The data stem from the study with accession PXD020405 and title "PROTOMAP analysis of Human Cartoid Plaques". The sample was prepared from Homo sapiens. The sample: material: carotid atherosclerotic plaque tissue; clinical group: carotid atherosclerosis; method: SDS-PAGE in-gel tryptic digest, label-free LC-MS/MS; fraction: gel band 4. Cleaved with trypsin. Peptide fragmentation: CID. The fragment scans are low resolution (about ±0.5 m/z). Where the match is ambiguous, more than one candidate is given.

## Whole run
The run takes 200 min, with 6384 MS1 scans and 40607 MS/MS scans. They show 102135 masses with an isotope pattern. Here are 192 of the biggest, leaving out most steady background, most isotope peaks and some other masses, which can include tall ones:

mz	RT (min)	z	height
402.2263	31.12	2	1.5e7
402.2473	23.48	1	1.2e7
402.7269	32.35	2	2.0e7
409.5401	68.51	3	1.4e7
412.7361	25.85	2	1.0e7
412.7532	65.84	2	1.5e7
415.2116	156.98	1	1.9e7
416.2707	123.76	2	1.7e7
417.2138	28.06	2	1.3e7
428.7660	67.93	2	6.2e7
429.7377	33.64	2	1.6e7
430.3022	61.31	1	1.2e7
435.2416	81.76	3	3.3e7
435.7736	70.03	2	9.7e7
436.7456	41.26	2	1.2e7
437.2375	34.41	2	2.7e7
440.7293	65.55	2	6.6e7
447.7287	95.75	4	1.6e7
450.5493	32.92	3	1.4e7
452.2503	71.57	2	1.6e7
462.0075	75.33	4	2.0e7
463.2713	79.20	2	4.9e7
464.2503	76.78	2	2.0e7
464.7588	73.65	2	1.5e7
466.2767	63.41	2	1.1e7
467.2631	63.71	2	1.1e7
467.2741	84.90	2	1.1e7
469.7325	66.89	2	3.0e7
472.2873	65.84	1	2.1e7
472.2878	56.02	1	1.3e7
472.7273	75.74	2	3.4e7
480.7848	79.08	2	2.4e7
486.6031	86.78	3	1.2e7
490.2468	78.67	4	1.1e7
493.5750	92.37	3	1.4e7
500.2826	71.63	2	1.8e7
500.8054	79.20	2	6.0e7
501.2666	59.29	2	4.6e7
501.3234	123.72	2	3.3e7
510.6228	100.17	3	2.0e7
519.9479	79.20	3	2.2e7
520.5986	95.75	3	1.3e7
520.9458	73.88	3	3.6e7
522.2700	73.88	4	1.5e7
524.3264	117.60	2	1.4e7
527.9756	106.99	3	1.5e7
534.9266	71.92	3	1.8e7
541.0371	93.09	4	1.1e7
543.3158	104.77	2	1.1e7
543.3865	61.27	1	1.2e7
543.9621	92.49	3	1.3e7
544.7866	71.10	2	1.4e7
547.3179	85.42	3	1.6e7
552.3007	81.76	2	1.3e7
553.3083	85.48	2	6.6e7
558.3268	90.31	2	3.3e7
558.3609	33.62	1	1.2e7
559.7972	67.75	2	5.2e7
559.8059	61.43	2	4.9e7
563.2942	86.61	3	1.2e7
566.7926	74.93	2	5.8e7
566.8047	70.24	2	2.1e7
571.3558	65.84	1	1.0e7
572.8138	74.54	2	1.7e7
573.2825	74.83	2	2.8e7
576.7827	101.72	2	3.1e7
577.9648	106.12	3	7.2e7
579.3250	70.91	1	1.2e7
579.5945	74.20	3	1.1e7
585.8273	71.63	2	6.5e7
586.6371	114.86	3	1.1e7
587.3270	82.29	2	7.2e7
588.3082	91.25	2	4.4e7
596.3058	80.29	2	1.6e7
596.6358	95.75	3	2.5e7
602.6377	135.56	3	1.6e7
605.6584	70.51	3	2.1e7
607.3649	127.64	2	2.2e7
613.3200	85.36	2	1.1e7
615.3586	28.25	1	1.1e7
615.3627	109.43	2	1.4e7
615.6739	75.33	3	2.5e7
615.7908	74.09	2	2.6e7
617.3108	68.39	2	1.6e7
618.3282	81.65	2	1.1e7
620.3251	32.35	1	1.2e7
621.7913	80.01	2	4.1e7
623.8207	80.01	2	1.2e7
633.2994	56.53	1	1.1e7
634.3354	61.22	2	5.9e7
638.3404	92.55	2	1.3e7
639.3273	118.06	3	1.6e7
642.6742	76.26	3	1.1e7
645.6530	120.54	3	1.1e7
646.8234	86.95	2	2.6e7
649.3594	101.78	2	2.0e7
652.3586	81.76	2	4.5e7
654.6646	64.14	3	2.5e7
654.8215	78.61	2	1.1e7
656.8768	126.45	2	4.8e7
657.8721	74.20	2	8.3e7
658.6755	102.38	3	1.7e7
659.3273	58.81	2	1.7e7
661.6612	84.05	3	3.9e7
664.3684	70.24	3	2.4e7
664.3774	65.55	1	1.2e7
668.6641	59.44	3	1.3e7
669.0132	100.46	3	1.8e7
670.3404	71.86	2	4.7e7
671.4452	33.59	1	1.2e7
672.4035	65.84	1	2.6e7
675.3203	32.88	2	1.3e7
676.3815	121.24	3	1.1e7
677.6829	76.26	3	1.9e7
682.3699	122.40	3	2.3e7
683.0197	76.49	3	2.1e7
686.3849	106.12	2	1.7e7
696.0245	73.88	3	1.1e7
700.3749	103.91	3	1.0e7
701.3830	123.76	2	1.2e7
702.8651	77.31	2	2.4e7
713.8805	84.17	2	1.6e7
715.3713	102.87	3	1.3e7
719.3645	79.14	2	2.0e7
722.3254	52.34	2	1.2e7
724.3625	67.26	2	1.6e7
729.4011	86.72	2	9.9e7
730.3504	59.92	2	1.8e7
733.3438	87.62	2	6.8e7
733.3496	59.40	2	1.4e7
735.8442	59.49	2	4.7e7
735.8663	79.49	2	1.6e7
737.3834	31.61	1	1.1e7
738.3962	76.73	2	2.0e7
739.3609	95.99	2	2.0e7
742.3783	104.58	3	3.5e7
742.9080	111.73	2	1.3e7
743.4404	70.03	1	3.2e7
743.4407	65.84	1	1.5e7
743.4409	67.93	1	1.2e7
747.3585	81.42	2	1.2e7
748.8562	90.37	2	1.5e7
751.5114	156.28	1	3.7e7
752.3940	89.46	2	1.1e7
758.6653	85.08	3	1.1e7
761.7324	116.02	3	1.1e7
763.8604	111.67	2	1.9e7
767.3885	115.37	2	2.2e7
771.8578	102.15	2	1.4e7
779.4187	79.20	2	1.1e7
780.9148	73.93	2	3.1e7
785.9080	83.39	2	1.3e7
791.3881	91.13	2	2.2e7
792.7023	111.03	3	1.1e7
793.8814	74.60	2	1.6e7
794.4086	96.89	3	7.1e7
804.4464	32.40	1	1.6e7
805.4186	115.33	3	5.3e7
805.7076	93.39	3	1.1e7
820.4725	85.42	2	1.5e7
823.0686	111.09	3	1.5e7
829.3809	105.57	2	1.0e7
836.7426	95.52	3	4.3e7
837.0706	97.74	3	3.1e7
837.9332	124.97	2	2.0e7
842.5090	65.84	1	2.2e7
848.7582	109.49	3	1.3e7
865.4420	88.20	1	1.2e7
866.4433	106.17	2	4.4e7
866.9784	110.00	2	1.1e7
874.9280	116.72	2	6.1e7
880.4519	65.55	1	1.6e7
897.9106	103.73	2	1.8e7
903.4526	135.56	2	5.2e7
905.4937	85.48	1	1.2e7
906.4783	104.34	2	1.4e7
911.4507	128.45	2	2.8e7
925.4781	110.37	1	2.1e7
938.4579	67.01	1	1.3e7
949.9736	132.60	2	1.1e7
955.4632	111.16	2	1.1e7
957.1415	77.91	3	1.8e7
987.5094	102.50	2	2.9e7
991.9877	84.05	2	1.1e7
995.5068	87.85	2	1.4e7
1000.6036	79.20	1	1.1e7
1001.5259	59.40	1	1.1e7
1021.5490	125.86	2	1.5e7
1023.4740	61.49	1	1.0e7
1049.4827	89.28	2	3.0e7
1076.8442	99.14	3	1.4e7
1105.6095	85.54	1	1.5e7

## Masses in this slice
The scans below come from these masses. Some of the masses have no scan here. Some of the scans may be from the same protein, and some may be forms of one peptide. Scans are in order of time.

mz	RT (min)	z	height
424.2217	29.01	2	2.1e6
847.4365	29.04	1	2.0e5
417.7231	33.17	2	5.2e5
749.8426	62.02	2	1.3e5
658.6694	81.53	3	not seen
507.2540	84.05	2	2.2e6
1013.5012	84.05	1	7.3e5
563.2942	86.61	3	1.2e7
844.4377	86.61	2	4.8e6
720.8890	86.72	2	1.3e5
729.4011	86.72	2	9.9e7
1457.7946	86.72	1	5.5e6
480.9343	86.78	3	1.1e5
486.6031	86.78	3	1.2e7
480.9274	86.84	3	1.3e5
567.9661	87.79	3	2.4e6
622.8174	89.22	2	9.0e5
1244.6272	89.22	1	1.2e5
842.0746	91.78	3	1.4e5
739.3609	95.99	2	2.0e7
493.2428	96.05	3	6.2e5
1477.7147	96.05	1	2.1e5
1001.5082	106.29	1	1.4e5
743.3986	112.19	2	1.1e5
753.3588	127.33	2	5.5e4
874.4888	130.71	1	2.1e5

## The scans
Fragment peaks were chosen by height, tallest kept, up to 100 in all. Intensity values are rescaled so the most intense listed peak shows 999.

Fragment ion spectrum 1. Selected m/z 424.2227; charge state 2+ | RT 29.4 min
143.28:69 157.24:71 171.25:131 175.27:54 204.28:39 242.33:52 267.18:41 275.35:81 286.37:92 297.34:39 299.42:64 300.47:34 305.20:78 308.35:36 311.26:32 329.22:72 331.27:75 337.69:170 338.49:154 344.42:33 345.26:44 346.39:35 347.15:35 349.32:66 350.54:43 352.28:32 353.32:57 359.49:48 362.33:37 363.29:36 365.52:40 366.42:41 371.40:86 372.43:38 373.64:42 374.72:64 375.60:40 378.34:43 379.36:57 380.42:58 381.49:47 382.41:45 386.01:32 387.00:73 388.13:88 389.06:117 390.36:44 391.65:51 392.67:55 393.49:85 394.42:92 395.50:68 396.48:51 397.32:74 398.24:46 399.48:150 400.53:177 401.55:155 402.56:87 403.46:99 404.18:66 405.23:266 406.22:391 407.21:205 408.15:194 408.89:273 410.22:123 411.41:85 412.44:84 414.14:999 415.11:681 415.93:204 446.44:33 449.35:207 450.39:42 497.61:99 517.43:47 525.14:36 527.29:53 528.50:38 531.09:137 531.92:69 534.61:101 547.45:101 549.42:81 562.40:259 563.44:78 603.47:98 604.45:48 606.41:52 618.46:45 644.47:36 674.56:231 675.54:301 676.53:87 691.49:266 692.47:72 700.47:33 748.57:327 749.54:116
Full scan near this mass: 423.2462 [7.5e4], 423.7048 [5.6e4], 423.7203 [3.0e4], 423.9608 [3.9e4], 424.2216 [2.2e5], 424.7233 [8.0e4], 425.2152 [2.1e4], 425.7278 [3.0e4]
ID: VGELC[Propionamide]AGK - fairly high
Ions assigned: 157.24 b2+, 204.28 y2+, 275.35 y3+, 286.37 b3+, 371.40 a4+, 399.48 b4+, 449.35 y4+, 450.39 y4+ iso1, 562.40 y5+, 563.44 y5+ iso1, 644.47 b6+, 691.49 y6+, 692.47 y6+ iso1, 748.57 y7+, 749.54 y7+ iso1

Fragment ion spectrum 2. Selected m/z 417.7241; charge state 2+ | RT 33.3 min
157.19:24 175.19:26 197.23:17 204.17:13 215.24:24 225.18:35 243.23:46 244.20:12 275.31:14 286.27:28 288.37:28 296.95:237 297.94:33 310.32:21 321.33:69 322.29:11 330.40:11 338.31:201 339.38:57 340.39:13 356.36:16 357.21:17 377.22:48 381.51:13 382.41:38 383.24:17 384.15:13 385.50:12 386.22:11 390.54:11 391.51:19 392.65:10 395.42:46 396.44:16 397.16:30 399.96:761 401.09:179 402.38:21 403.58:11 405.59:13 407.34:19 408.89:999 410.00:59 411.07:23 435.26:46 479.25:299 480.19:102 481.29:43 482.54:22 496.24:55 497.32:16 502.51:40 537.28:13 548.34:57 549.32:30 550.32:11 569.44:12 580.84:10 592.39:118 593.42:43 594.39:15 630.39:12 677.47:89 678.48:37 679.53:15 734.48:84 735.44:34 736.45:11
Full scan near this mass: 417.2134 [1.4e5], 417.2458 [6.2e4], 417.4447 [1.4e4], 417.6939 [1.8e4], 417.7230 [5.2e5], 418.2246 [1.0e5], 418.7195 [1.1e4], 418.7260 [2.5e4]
ID: no reliable match

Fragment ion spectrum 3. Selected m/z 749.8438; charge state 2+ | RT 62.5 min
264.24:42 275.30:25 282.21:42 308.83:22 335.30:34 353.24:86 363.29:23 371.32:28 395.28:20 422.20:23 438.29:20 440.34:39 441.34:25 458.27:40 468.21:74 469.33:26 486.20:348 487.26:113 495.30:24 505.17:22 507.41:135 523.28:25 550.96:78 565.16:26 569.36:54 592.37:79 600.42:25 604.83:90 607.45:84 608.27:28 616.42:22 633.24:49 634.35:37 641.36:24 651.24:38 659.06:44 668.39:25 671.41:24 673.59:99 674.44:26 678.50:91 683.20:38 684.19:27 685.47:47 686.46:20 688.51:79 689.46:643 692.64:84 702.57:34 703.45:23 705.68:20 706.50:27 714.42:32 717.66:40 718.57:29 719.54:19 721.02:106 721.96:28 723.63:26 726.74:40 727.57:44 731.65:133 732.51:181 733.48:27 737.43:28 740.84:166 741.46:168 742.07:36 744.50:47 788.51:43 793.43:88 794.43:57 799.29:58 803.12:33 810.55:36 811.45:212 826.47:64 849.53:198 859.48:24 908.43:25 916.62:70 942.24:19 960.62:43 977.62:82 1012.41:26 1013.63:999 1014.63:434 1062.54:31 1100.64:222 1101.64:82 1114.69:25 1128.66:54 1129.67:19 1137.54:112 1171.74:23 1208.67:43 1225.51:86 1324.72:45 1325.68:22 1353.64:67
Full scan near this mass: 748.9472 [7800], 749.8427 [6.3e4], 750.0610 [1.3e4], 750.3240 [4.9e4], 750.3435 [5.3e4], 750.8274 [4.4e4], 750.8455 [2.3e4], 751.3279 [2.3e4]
ID: [Formyl]-DPSASPGDAGEQAIR - medium
Ions assigned: 371.32 a4+, 458.27 a5+, 468.21 b5-H2O+, 486.20 b5+, 507.41 y10++, 616.42 y5+, 673.59 y6+, 674.44 y6+ iso1, 678.50 y14++, 737.43 b8-H2O+, 740.84 parent-H2O++, 744.50 y7+, 826.47 b9+, 859.48 y8+, 916.62 y9+, 1012.41 b11+, 1013.63 y10+, 1014.63 y10+ iso1, 1100.64 y11+, 1101.64 y11+ iso1, 1171.74 y12+, 1324.72 b14+, 1325.68 b14+ iso1

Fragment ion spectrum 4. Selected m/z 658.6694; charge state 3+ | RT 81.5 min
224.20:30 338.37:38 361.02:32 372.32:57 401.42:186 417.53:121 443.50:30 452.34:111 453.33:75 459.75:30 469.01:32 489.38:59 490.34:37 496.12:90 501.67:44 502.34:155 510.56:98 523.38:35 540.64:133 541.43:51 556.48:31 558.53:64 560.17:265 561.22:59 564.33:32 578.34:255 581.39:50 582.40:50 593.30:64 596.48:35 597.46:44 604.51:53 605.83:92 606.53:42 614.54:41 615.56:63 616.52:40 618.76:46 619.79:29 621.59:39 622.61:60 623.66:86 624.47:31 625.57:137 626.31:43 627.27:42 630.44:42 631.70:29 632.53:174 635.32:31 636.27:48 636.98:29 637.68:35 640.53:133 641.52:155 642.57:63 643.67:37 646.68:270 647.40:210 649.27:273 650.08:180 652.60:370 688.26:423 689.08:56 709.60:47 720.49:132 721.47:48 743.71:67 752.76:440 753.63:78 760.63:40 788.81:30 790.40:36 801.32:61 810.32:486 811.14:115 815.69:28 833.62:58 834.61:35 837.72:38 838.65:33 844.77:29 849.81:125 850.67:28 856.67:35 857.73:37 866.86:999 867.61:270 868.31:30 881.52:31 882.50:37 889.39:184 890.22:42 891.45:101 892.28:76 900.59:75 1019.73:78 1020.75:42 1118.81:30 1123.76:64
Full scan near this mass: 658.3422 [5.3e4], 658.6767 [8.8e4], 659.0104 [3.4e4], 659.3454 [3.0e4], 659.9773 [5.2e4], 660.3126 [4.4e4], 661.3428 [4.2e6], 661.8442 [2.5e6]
ID: unknown

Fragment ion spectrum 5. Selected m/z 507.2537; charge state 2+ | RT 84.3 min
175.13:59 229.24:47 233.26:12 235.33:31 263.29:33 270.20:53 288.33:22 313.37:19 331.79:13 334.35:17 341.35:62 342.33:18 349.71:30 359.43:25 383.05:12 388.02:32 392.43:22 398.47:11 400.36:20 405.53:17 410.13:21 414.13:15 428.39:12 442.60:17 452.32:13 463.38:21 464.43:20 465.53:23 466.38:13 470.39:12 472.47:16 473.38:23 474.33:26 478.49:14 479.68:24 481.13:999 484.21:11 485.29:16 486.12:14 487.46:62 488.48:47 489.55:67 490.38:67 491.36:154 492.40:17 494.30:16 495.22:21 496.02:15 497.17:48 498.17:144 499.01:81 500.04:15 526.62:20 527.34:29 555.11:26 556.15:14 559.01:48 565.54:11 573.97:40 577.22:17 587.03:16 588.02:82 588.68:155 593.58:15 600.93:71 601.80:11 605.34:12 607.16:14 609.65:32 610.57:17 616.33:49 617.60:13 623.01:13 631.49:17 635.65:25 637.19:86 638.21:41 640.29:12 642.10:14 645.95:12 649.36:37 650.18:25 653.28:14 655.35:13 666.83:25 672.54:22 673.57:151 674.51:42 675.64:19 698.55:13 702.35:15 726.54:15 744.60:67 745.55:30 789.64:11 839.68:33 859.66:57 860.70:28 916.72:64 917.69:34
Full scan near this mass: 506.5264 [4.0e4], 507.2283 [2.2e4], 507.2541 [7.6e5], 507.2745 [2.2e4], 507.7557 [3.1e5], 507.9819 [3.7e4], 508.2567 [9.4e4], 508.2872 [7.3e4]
ID: PGDAGEQAIR - high
Ions assigned: 270.20 b3+, 288.33 y2+, 359.43 y3+, 487.46 y4+, 498.17 parent-H2O++, 527.34 b6+, 637.19 b7-H2O+, 638.21 b7-H2O+ iso1, 673.57 y6+, 674.51 y6+ iso1, 744.60 y7+, 745.55 y7+ iso1, 839.68 b9+, 859.66 y8+, 860.70 y8+ iso1, 916.72 y9+, 917.69 y9+ iso1

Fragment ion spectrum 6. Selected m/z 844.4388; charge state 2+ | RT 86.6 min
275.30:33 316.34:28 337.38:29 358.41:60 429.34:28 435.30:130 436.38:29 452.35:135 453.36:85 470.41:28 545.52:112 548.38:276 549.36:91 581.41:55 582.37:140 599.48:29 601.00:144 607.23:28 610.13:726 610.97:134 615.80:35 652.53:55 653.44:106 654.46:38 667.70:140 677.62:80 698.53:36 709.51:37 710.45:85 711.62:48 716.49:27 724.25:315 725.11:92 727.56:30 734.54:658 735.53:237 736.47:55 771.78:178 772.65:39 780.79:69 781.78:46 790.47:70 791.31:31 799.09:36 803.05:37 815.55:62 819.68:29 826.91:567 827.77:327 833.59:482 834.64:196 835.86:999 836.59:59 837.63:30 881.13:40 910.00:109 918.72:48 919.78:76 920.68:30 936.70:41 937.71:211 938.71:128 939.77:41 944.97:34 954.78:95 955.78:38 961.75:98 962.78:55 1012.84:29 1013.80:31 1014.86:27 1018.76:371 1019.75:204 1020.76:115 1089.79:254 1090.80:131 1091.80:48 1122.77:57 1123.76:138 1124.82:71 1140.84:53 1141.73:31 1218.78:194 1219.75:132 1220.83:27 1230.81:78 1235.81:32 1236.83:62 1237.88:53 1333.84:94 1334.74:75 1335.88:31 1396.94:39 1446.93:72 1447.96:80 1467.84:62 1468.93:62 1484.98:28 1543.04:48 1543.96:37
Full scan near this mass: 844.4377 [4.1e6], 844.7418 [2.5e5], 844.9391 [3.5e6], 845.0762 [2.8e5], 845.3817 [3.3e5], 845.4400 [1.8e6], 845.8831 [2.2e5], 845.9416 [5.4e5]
ID: QILDEAGKVGELC[Carbamidomethyl]AGK - high
Ions assigned: 275.30 y3+, 337.38 b3-H2O+, 435.30 y4+, 436.38 y4+ iso1, 452.35 b4-H2O+, 470.41 b4+, 545.52 y11++, 548.38 y5+, 549.36 y5+ iso1, 581.41 b5-H2O+, 582.37 b5-NH3+, 599.48 b5+, 601.00 y12-H2O++, 610.13 y12++, 652.53 b6-H2O+, 653.44 b6-NH3+, 654.46 b6-NH3+ iso1, 667.70 y13++, 677.62 y6+, 709.51 b7-H2O+, 710.45 b7-NH3+, 711.62 b7-NH3+ iso1, 716.49 y7-H2O+, 724.25 y14++, 727.56 b7+, 734.54 y7+, 735.53 y7+ iso1, 771.78 b15++ or y15-H2O++, 815.55 y8-H2O+, 833.59 y8+, 834.64 y8+ iso1, 835.86 parent-H2O++, 936.70 b9-H2O+, 937.71 b9-NH3+, 938.71 b9-NH3+ iso1, 954.78 b9+, 955.78 b9+ iso1, 961.75 y9+, 962.78 y9+ iso1, 1018.76 y10+, 1019.75 y10+ iso1, 1089.79 y11+, 1090.80 y11+ iso1, 1122.77 b11-H2O+, 1123.76 b11-NH3+, 1124.82 b11-NH3+ iso1, 1140.84 b11+, 1141.73 b11+ iso1, 1218.78 y12+, 1219.75 y12+ iso1, 1235.81 b12-H2O+, 1236.83 b12-NH3+, 1237.88 b12-NH3+ iso1, 1333.84 y13+, 1334.74 y13+ iso1, 1396.94 b13-NH3+, 1446.93 y14+, 1447.96 y14+ iso1, 1467.84 b14-NH3+, 1468.93 b14-NH3+ iso1, 1484.98 b14+

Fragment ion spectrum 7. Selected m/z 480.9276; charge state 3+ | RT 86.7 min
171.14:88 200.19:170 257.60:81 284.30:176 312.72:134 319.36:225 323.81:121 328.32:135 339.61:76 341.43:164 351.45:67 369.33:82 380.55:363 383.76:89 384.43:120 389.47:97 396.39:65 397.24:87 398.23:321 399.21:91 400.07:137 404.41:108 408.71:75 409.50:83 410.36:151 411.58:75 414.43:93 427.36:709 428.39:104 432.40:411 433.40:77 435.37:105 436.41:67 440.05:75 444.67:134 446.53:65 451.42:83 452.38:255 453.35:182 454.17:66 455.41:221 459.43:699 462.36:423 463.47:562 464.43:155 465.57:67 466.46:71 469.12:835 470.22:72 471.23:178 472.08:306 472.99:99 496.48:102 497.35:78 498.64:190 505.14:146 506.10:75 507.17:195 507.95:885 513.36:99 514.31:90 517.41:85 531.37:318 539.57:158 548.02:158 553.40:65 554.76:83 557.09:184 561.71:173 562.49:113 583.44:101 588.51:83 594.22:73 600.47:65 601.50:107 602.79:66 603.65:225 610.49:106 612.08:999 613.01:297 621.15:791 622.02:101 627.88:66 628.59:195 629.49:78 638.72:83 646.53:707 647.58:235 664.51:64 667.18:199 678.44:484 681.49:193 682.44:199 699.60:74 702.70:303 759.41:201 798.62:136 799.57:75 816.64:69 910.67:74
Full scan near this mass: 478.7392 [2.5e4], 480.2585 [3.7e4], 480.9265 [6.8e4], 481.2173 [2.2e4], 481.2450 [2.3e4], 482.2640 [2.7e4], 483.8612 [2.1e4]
ID: AQQVSQ[Ammonia-loss]GLDVLTAK - medium
Ions assigned: 200.19 b2+, 319.36 y3+, 328.32 b3+, 380.55 y7++, 398.23 b8++, 410.36 b4-NH3+, 427.36 b4+, 428.39 b4+ iso1, 432.40 y4+, 433.40 y4+ iso1, 507.95 y10++, 531.37 y5+, 646.53 y6+, 647.58 y6+ iso1, 664.51 b7-H2O+, 682.44 b7+, 816.64 y8+

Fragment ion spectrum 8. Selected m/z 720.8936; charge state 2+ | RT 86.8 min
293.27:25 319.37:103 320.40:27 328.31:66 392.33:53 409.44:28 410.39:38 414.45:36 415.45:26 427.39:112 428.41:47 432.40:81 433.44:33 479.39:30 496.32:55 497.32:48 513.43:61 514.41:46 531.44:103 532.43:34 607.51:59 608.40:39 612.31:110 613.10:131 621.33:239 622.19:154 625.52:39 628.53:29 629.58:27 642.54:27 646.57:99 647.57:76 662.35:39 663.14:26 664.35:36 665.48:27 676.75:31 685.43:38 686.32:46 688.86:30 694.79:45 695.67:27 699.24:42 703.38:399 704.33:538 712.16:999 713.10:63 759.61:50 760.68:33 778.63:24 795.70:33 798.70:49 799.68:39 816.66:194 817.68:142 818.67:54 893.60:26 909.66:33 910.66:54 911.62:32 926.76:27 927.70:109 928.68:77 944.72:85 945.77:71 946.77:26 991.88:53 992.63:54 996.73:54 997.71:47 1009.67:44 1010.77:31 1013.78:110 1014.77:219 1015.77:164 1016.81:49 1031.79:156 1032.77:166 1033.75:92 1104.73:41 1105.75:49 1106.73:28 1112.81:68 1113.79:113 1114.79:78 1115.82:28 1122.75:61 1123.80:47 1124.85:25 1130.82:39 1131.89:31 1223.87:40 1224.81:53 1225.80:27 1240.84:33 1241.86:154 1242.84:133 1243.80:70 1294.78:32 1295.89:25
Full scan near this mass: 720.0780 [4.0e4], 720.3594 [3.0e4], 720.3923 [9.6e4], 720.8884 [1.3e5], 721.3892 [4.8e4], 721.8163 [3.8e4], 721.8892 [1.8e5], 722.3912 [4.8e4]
ID: AQQVSQ[Ammonia-loss]GLDVLTAK - medium or AQQ[Ammonia-loss]VSQGLDVLTAK - very low
Too few site-determining ions to place the modification firmly.
Ions assigned, taking the likeliest candidate: 319.37 y3+, 328.31 b3+, 410.39 b4-NH3+, 414.45 y4-H2O+, 427.39 b4+, 432.40 y4+, 433.44 y4+ iso1, 496.32 b5-H2O+, 531.44 y5+, 532.43 y5+ iso1, 607.51 b6-H2O+, 625.52 b6+, 628.53 y6-H2O+, 646.57 y6+, 712.16 parent-H2O++, 759.61 y7+, 778.63 b8-NH3+, 795.70 b8+, 798.70 y8-H2O+, 816.66 y8+, 893.60 b9-NH3+, 909.66 y9-H2O+, 927.70 y9+, 928.68 y9+ iso1, 992.63 b10-NH3+, 996.73 y10-H2O+, 1009.67 b10+, 1010.77 b10+ iso1, 1014.77 y10+, 1015.77 y10+ iso1, 1104.73 b11-H2O+, 1105.75 b11-NH3+, 1106.73 b11-NH3+ iso1, 1113.79 y11+, 1114.79 y11+ iso1, 1122.75 b11+, 1123.80 b11+ iso1, 1224.81 y12-NH3+, 1225.80 y12-NH3+ iso1, 1241.86 y12+, 1242.84 y12+ iso1, 1294.78 b13+, 1295.89 b13+ iso1

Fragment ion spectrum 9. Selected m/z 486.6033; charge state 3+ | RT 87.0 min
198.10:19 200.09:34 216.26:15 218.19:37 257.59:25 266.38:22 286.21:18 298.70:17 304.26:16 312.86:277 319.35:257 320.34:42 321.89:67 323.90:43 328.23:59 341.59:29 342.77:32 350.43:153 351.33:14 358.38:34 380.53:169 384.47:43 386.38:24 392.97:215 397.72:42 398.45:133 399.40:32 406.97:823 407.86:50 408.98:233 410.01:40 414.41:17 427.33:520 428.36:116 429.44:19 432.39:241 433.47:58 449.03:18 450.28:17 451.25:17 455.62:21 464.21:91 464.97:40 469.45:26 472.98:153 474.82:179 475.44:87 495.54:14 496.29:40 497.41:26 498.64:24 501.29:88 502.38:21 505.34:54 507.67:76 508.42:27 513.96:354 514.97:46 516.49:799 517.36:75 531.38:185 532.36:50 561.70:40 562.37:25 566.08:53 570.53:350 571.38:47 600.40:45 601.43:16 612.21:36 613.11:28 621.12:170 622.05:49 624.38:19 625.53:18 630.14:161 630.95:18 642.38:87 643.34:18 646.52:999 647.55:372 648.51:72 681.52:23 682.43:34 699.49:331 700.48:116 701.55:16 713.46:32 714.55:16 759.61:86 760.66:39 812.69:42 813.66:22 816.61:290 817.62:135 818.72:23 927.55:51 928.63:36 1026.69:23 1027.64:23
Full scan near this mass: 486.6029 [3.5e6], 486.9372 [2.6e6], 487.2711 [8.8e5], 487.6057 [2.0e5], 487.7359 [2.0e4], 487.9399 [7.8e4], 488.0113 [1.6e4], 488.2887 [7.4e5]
ID: AQQVSQGLDVLTAK - high
Ions assigned: 218.19 y2+, 319.35 y3+, 328.23 b3+, 350.43 b7++, 380.53 y7++, 406.97 b8++, 408.98 y8++, 427.33 b4+, 428.36 b4+ iso1, 432.39 y4+, 433.47 y4+ iso1, 472.98 y9++, 513.96 b10++, 516.49 y10++, 531.38 y5+, 532.36 y5+ iso1, 566.08 y11++, 570.53 b11++, 621.12 b12++ or y12-H2O++, 630.14 y12++, 642.38 b6+, 643.34 b6+ iso1, 646.52 y6+, 647.55 y6+ iso1, 699.49 b7+, 700.48 b7+ iso1, 759.61 y7+, 760.66 y7+ iso1, 816.61 y8+, 817.62 y8+ iso1, 927.55 b9+, 928.63 b9+ iso1, 1026.69 b10+

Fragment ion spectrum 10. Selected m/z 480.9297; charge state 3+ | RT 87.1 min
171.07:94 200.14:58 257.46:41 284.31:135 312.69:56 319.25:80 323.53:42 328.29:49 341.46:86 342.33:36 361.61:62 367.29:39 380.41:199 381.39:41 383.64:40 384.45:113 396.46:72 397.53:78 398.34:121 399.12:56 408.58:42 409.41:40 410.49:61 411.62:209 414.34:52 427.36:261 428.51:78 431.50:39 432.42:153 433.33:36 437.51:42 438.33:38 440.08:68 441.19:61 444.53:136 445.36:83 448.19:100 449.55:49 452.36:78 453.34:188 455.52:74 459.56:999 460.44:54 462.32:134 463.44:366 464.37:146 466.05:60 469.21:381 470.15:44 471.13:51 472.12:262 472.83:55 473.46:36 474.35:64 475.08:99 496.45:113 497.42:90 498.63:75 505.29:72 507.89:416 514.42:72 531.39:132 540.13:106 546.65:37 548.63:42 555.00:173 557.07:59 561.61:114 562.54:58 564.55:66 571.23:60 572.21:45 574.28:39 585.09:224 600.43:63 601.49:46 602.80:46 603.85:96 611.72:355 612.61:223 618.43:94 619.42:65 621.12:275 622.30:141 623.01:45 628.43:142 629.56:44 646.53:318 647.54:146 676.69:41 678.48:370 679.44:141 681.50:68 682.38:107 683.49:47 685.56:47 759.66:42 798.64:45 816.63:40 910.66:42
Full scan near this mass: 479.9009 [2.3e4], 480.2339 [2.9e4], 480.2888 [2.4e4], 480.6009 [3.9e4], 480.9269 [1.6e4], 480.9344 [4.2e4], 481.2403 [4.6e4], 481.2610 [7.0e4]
Compared with scan 9, this peptide measures about 17.02 Da lighter. The peaks in common include scan 9's b4+, y3+, y4+, y5+, y6+, y7+, y7++ and y8+. Moved by the same mass, divided by the ion's charge: scan 9's b7+ to 682.38, b8++ to 398.34, y10++ to 507.89.
ID: AQQVSQ[Ammonia-loss]GLDVLTAK - medium
Ions assigned: 319.25 y3+, 328.29 b3+, 380.41 y7++, 398.34 b8++, 427.36 b4+, 428.51 b4+ iso1, 432.42 y4+, 433.33 y4+ iso1, 475.08 parent-H2O+++, 496.45 b5-H2O+ or b10-H2O++, 507.89 y10++, 531.39 y5+, 628.43 y6-H2O+, 629.56 y6-H2O+ iso1, 646.53 y6+, 647.54 y6+ iso1, 682.38 b7+, 683.49 b7+ iso1, 759.66 y7+, 816.63 y8+

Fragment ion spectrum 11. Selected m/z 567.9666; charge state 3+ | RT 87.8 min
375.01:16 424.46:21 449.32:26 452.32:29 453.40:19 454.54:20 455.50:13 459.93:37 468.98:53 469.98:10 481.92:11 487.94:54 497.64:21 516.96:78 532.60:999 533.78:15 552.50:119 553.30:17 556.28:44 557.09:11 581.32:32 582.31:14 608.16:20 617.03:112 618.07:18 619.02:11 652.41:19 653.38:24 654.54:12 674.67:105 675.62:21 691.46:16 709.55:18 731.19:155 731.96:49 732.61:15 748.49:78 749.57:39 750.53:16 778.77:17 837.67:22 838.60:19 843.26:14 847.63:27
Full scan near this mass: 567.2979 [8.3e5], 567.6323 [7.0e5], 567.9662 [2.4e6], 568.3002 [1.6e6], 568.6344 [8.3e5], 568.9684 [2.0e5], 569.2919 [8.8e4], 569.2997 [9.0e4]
Compared with scan 6, this peptide measures about 14.01 Da heavier. Moved by the same mass, divided by the ion's charge: that scan's y4+ to 449.32, y7+ to 748.49, y8+ to 847.63, y11++ to 552.50, y12++ to 617.03.
ID: QILDEAGKVGELC[Propionamide]AGK - medium
Ions assigned: 424.46 y8++, 449.32 y4+, 452.32 b4-H2O+, 516.96 y10++, 552.50 y11++, 581.32 b5-H2O+, 582.31 b5-H2O+ iso1, 617.03 y12++, 653.38 b6-NH3+, 654.54 b6-NH3+ iso1, 674.67 y13++, 731.19 y14++, 748.49 y7+, 749.57 y7+ iso1, 847.63 y8+

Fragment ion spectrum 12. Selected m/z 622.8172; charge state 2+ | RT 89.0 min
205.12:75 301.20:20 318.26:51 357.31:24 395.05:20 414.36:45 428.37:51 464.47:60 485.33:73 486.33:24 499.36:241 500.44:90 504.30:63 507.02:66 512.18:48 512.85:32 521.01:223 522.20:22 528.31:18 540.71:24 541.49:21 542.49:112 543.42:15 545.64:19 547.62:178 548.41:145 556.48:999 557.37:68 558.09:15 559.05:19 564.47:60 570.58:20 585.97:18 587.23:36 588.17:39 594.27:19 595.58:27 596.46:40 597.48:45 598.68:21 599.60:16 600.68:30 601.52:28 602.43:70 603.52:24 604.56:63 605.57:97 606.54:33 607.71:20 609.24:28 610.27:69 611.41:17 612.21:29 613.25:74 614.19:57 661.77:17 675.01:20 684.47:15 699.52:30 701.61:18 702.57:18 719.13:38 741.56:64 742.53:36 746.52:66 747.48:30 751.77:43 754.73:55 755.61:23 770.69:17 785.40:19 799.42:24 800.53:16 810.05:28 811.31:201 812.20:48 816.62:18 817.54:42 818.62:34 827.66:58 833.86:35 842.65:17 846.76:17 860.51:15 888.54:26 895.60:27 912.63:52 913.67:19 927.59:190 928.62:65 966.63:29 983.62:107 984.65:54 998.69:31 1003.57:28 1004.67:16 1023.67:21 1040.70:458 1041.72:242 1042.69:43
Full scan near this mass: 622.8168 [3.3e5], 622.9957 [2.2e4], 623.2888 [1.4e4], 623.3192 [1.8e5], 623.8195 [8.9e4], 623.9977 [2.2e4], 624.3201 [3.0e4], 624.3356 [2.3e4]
ID: KIDAAQNWLAD - high
Ions assigned: 205.12 y2+, 318.26 y3+, 357.31 b3+, 428.37 b4+, 499.36 b5+, 500.44 b5+ iso1, 504.30 y4+, 521.01 b9++, 547.62 b10-H2O++, 556.48 b10++, 741.56 b7+, 742.53 b7+ iso1, 746.52 y6+, 747.48 y6+ iso1, 817.54 y7+, 888.54 y8+, 927.59 b8+, 928.62 b8+ iso1, 1003.57 y9+, 1004.67 y9+ iso1, 1023.67 b9-NH3+, 1040.70 b9+, 1041.72 b9+ iso1

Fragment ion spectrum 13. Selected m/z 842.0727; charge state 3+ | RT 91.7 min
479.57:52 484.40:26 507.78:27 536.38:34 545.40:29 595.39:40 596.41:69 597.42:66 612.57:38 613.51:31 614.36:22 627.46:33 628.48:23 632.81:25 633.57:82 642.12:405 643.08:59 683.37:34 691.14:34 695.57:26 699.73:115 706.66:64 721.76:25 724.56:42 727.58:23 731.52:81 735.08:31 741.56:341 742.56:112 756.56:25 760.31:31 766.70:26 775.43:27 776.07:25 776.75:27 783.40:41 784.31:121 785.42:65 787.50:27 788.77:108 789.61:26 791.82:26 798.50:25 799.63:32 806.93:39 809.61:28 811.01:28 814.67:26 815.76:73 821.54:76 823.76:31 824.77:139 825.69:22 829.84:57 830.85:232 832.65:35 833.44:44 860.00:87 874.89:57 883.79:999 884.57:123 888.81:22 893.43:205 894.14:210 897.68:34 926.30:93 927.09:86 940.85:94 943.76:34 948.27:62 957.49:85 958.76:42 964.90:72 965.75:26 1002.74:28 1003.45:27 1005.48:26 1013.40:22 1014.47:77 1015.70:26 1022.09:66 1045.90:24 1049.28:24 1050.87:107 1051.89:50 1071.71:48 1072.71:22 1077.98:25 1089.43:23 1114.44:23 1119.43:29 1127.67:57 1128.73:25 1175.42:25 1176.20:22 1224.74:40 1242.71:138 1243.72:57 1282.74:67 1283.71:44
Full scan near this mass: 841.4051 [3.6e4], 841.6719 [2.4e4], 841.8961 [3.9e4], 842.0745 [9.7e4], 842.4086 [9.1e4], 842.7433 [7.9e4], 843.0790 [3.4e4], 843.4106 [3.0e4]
ID: KIDAAQNW[Oxidation]LADPNGGPEGEEQIR - medium
Ions assigned: 545.40 y4+, 627.46 b6+, 642.12 y12++, 699.73 y13++, 731.52 y6+, 741.56 b7+, 742.56 b7+ iso1, 784.31 b15++, 926.30 b18++, 957.49 y8+, 1014.47 y9+, 1071.71 y10+, 1072.71 y10+ iso1, 1127.67 b10+, 1128.73 b10+ iso1, 1242.71 b11+, 1243.72 b11+ iso1, 1282.74 y12+, 1283.71 y12+ iso1

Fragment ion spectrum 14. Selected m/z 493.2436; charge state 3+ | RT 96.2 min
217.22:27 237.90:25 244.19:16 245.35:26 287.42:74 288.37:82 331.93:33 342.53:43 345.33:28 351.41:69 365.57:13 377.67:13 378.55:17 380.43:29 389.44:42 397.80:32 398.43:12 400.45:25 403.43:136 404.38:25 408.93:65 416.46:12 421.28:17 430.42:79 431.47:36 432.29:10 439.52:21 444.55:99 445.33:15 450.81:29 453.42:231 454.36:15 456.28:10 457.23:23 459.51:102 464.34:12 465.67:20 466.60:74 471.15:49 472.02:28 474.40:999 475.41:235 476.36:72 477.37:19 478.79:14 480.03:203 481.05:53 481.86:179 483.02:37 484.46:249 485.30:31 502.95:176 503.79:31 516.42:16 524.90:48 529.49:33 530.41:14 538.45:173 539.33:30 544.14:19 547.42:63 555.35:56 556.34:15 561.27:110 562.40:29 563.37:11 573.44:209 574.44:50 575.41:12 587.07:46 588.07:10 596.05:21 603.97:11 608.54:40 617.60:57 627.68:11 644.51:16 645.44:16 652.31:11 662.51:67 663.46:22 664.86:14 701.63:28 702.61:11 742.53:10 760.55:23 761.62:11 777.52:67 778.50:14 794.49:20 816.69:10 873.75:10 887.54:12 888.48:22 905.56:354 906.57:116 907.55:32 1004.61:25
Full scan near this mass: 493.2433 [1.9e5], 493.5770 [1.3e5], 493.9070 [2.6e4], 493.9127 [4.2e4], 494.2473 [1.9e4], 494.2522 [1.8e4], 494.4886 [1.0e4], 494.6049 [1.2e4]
ID: MLGQMTDQVADLR - high
Ions assigned: 245.35 b2+, 288.37 y2+, 351.41 y6++, 403.43 y3+, 404.38 y3+ iso1, 408.93 y7++, 430.42 b4+, 444.55 b8-H2O++, 453.42 b8++, 459.51 y8++, 474.40 y4+, 475.41 y4+ iso1, 502.95 b9++, 524.90 y9++, 538.45 b10++, 561.27 b5+, 562.40 b5+ iso1, 573.44 y5+, 574.44 y5+ iso1, 617.60 y11++, 662.51 b6+, 663.46 b6+ iso1, 701.63 y6+, 702.61 y6+ iso1, 777.52 b7+, 778.50 b7+ iso1, 905.56 b8+, 906.57 b8+ iso1, 1004.61 b9+

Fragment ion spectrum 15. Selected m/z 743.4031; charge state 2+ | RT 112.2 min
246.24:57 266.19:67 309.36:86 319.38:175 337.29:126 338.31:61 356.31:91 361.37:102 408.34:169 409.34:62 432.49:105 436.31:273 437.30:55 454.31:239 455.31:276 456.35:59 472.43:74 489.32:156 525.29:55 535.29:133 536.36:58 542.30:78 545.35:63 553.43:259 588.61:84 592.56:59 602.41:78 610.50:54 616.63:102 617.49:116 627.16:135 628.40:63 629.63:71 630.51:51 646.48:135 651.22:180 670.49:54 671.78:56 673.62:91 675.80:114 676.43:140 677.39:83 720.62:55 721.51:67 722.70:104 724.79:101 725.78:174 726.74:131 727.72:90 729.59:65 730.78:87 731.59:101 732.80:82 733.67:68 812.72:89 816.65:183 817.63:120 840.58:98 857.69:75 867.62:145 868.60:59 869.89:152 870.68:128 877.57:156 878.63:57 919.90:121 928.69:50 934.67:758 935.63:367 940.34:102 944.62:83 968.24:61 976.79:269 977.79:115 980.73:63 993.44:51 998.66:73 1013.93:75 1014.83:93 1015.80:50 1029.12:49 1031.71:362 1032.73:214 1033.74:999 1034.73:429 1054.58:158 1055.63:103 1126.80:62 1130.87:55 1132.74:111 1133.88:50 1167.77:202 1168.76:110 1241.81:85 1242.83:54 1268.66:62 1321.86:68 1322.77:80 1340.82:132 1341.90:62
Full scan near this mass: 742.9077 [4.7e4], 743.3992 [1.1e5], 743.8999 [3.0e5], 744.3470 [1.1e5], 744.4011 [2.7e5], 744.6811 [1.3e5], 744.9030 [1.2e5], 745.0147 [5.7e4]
Compared with scan 9, this peptide measures about 28.00 Da heavier. Recurring here: scan 9's y3+, y4+, y6+ and y8+. Shifted by that mass: that scan's b3+ to 356.31, b4+ to 455.31, b6+ to 670.49, b10+ to 1054.58.
ID: [Formyl]-AQQVSQGLDVLTAK - medium
Ions assigned: 319.38 y3+, 356.31 b3+, 432.49 y4+, 455.31 b4+, 456.35 b4+ iso1, 525.29 b5-NH3+, 542.30 b5+, 646.48 y6+, 670.49 b6+, 816.65 y8+, 817.63 y8+ iso1, 840.58 b8+, 944.62 y9+, 1031.71 y10+, 1032.73 y10+ iso1, 1054.58 b10+, 1055.63 b10+ iso1, 1130.87 y11+, 1167.77 b11+, 1168.76 b11+ iso1, 1241.81 y12-NH3+, 1242.83 y12-NH3+ iso1, 1268.66 b12+, 1321.86 b13-H2O+, 1322.77 b13-NH3+

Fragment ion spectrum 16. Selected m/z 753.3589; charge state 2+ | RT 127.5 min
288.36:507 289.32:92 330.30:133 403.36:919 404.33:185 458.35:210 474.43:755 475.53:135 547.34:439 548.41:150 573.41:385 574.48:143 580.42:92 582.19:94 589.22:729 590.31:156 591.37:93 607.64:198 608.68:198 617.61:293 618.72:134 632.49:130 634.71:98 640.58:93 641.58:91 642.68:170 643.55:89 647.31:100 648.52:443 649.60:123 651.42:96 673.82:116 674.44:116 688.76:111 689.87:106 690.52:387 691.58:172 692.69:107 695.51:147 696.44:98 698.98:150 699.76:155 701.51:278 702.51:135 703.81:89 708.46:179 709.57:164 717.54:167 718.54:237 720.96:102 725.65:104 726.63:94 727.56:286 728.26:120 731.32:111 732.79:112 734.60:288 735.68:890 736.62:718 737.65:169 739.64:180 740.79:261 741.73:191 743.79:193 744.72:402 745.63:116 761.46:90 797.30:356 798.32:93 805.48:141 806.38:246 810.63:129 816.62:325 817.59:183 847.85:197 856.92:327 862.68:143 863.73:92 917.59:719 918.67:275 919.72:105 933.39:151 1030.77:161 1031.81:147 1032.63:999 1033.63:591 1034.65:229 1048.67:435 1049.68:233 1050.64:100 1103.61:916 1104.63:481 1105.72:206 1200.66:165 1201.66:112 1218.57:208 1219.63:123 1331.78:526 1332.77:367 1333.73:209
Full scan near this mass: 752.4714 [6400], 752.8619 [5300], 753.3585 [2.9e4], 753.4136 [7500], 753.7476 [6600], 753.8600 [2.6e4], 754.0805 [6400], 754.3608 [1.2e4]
Against scan 14, this peptide measures about 27.99 Da heavier. The peaks in common include that scan's y2+, y3+, y4+, y5+, y6+ and y11++. Shifted by that mass: that scan's b4+ to 458.35, b6+ to 690.52, b7+ to 805.48, b9+ to 1032.63.
ID: [Formyl]-MLGQMTDQVADLR - fairly high
Ions assigned: 288.36 y2+, 330.30 b3+, 403.36 y3+, 404.33 y3+ iso1, 458.35 b4+, 474.43 y4+, 475.53 y4+ iso1, 573.41 y5+, 574.48 y5+ iso1, 589.22 y10++ or b5+, 617.61 y11++, 690.52 b6+, 691.58 b6+ iso1, 701.51 y6+, 702.51 y6+ iso1, 744.72 parent-H2O++, 805.48 b7+, 816.62 y7+, 817.59 y7+ iso1, 917.59 y8+, 918.67 y8+ iso1, 1032.63 b9+, 1033.63 b9+ iso1, 1048.67 y9+, 1049.68 y9+ iso1, 1103.61 b10+, 1104.63 b10+ iso1, 1200.66 b11-H2O+, 1218.57 b11+, 1219.63 b11+ iso1, 1331.78 b12+, 1332.77 b12+ iso1

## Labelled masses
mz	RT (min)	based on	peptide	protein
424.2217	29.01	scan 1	VGELC[Propionamide]AGK	VCL
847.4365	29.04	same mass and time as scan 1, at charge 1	VGELC[Propionamide]AGK	VCL
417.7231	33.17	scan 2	unlabelled	-
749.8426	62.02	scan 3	[Formyl]-DPSASPGDAGEQAIR (uncertain)	VCL, if the peptide is right
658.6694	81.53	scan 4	unlabelled	-
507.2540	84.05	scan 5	PGDAGEQAIR	VCL
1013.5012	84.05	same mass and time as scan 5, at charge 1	PGDAGEQAIR	VCL
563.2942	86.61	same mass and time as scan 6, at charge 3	QILDEAGKVGELC[Carbamidomethyl]AGK	VCL
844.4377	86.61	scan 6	QILDEAGKVGELC[Carbamidomethyl]AGK	VCL
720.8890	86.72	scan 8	AQQVSQ[Ammonia-loss]GLDVLTAK (uncertain)	VCL, if the peptide is right
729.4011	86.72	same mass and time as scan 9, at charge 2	AQQVSQGLDVLTAK	VCL
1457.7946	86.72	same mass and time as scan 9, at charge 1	AQQVSQGLDVLTAK	VCL
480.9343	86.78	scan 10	AQQVSQ[Ammonia-loss]GLDVLTAK (uncertain)	VCL, if the peptide is right
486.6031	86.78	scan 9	AQQVSQGLDVLTAK	VCL
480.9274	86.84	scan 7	AQQVSQ[Ammonia-loss]GLDVLTAK (uncertain)	VCL, if the peptide is right
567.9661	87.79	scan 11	QILDEAGKVGELC[Propionamide]AGK (uncertain)	VCL, if the peptide is right
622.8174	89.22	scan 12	KIDAAQNWLAD	VCL
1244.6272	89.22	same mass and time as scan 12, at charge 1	KIDAAQNWLAD	VCL
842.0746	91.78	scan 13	KIDAAQNW[Oxidation]LADPNGGPEGEEQIR (uncertain)	VCL, if the peptide is right
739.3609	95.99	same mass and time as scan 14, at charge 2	MLGQMTDQVADLR	VCL
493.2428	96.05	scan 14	MLGQMTDQVADLR	VCL
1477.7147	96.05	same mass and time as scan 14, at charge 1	MLGQMTDQVADLR	VCL
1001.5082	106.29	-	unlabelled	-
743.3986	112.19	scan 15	[Formyl]-AQQVSQGLDVLTAK (uncertain)	VCL, if the peptide is right
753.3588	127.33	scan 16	[Formyl]-MLGQMTDQVADLR	VCL
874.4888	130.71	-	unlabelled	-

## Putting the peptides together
- Scans 1, 5, 6, 9, 12, 14 and 16: 6 peptides of Vinculin (VCL, P18206). These scans cover residues 291-316, 327-339, 353-366 and 387-397 of its 1134 residues. Scans 3, 7, 8, 10, 11, 13 and 15 may belong here too.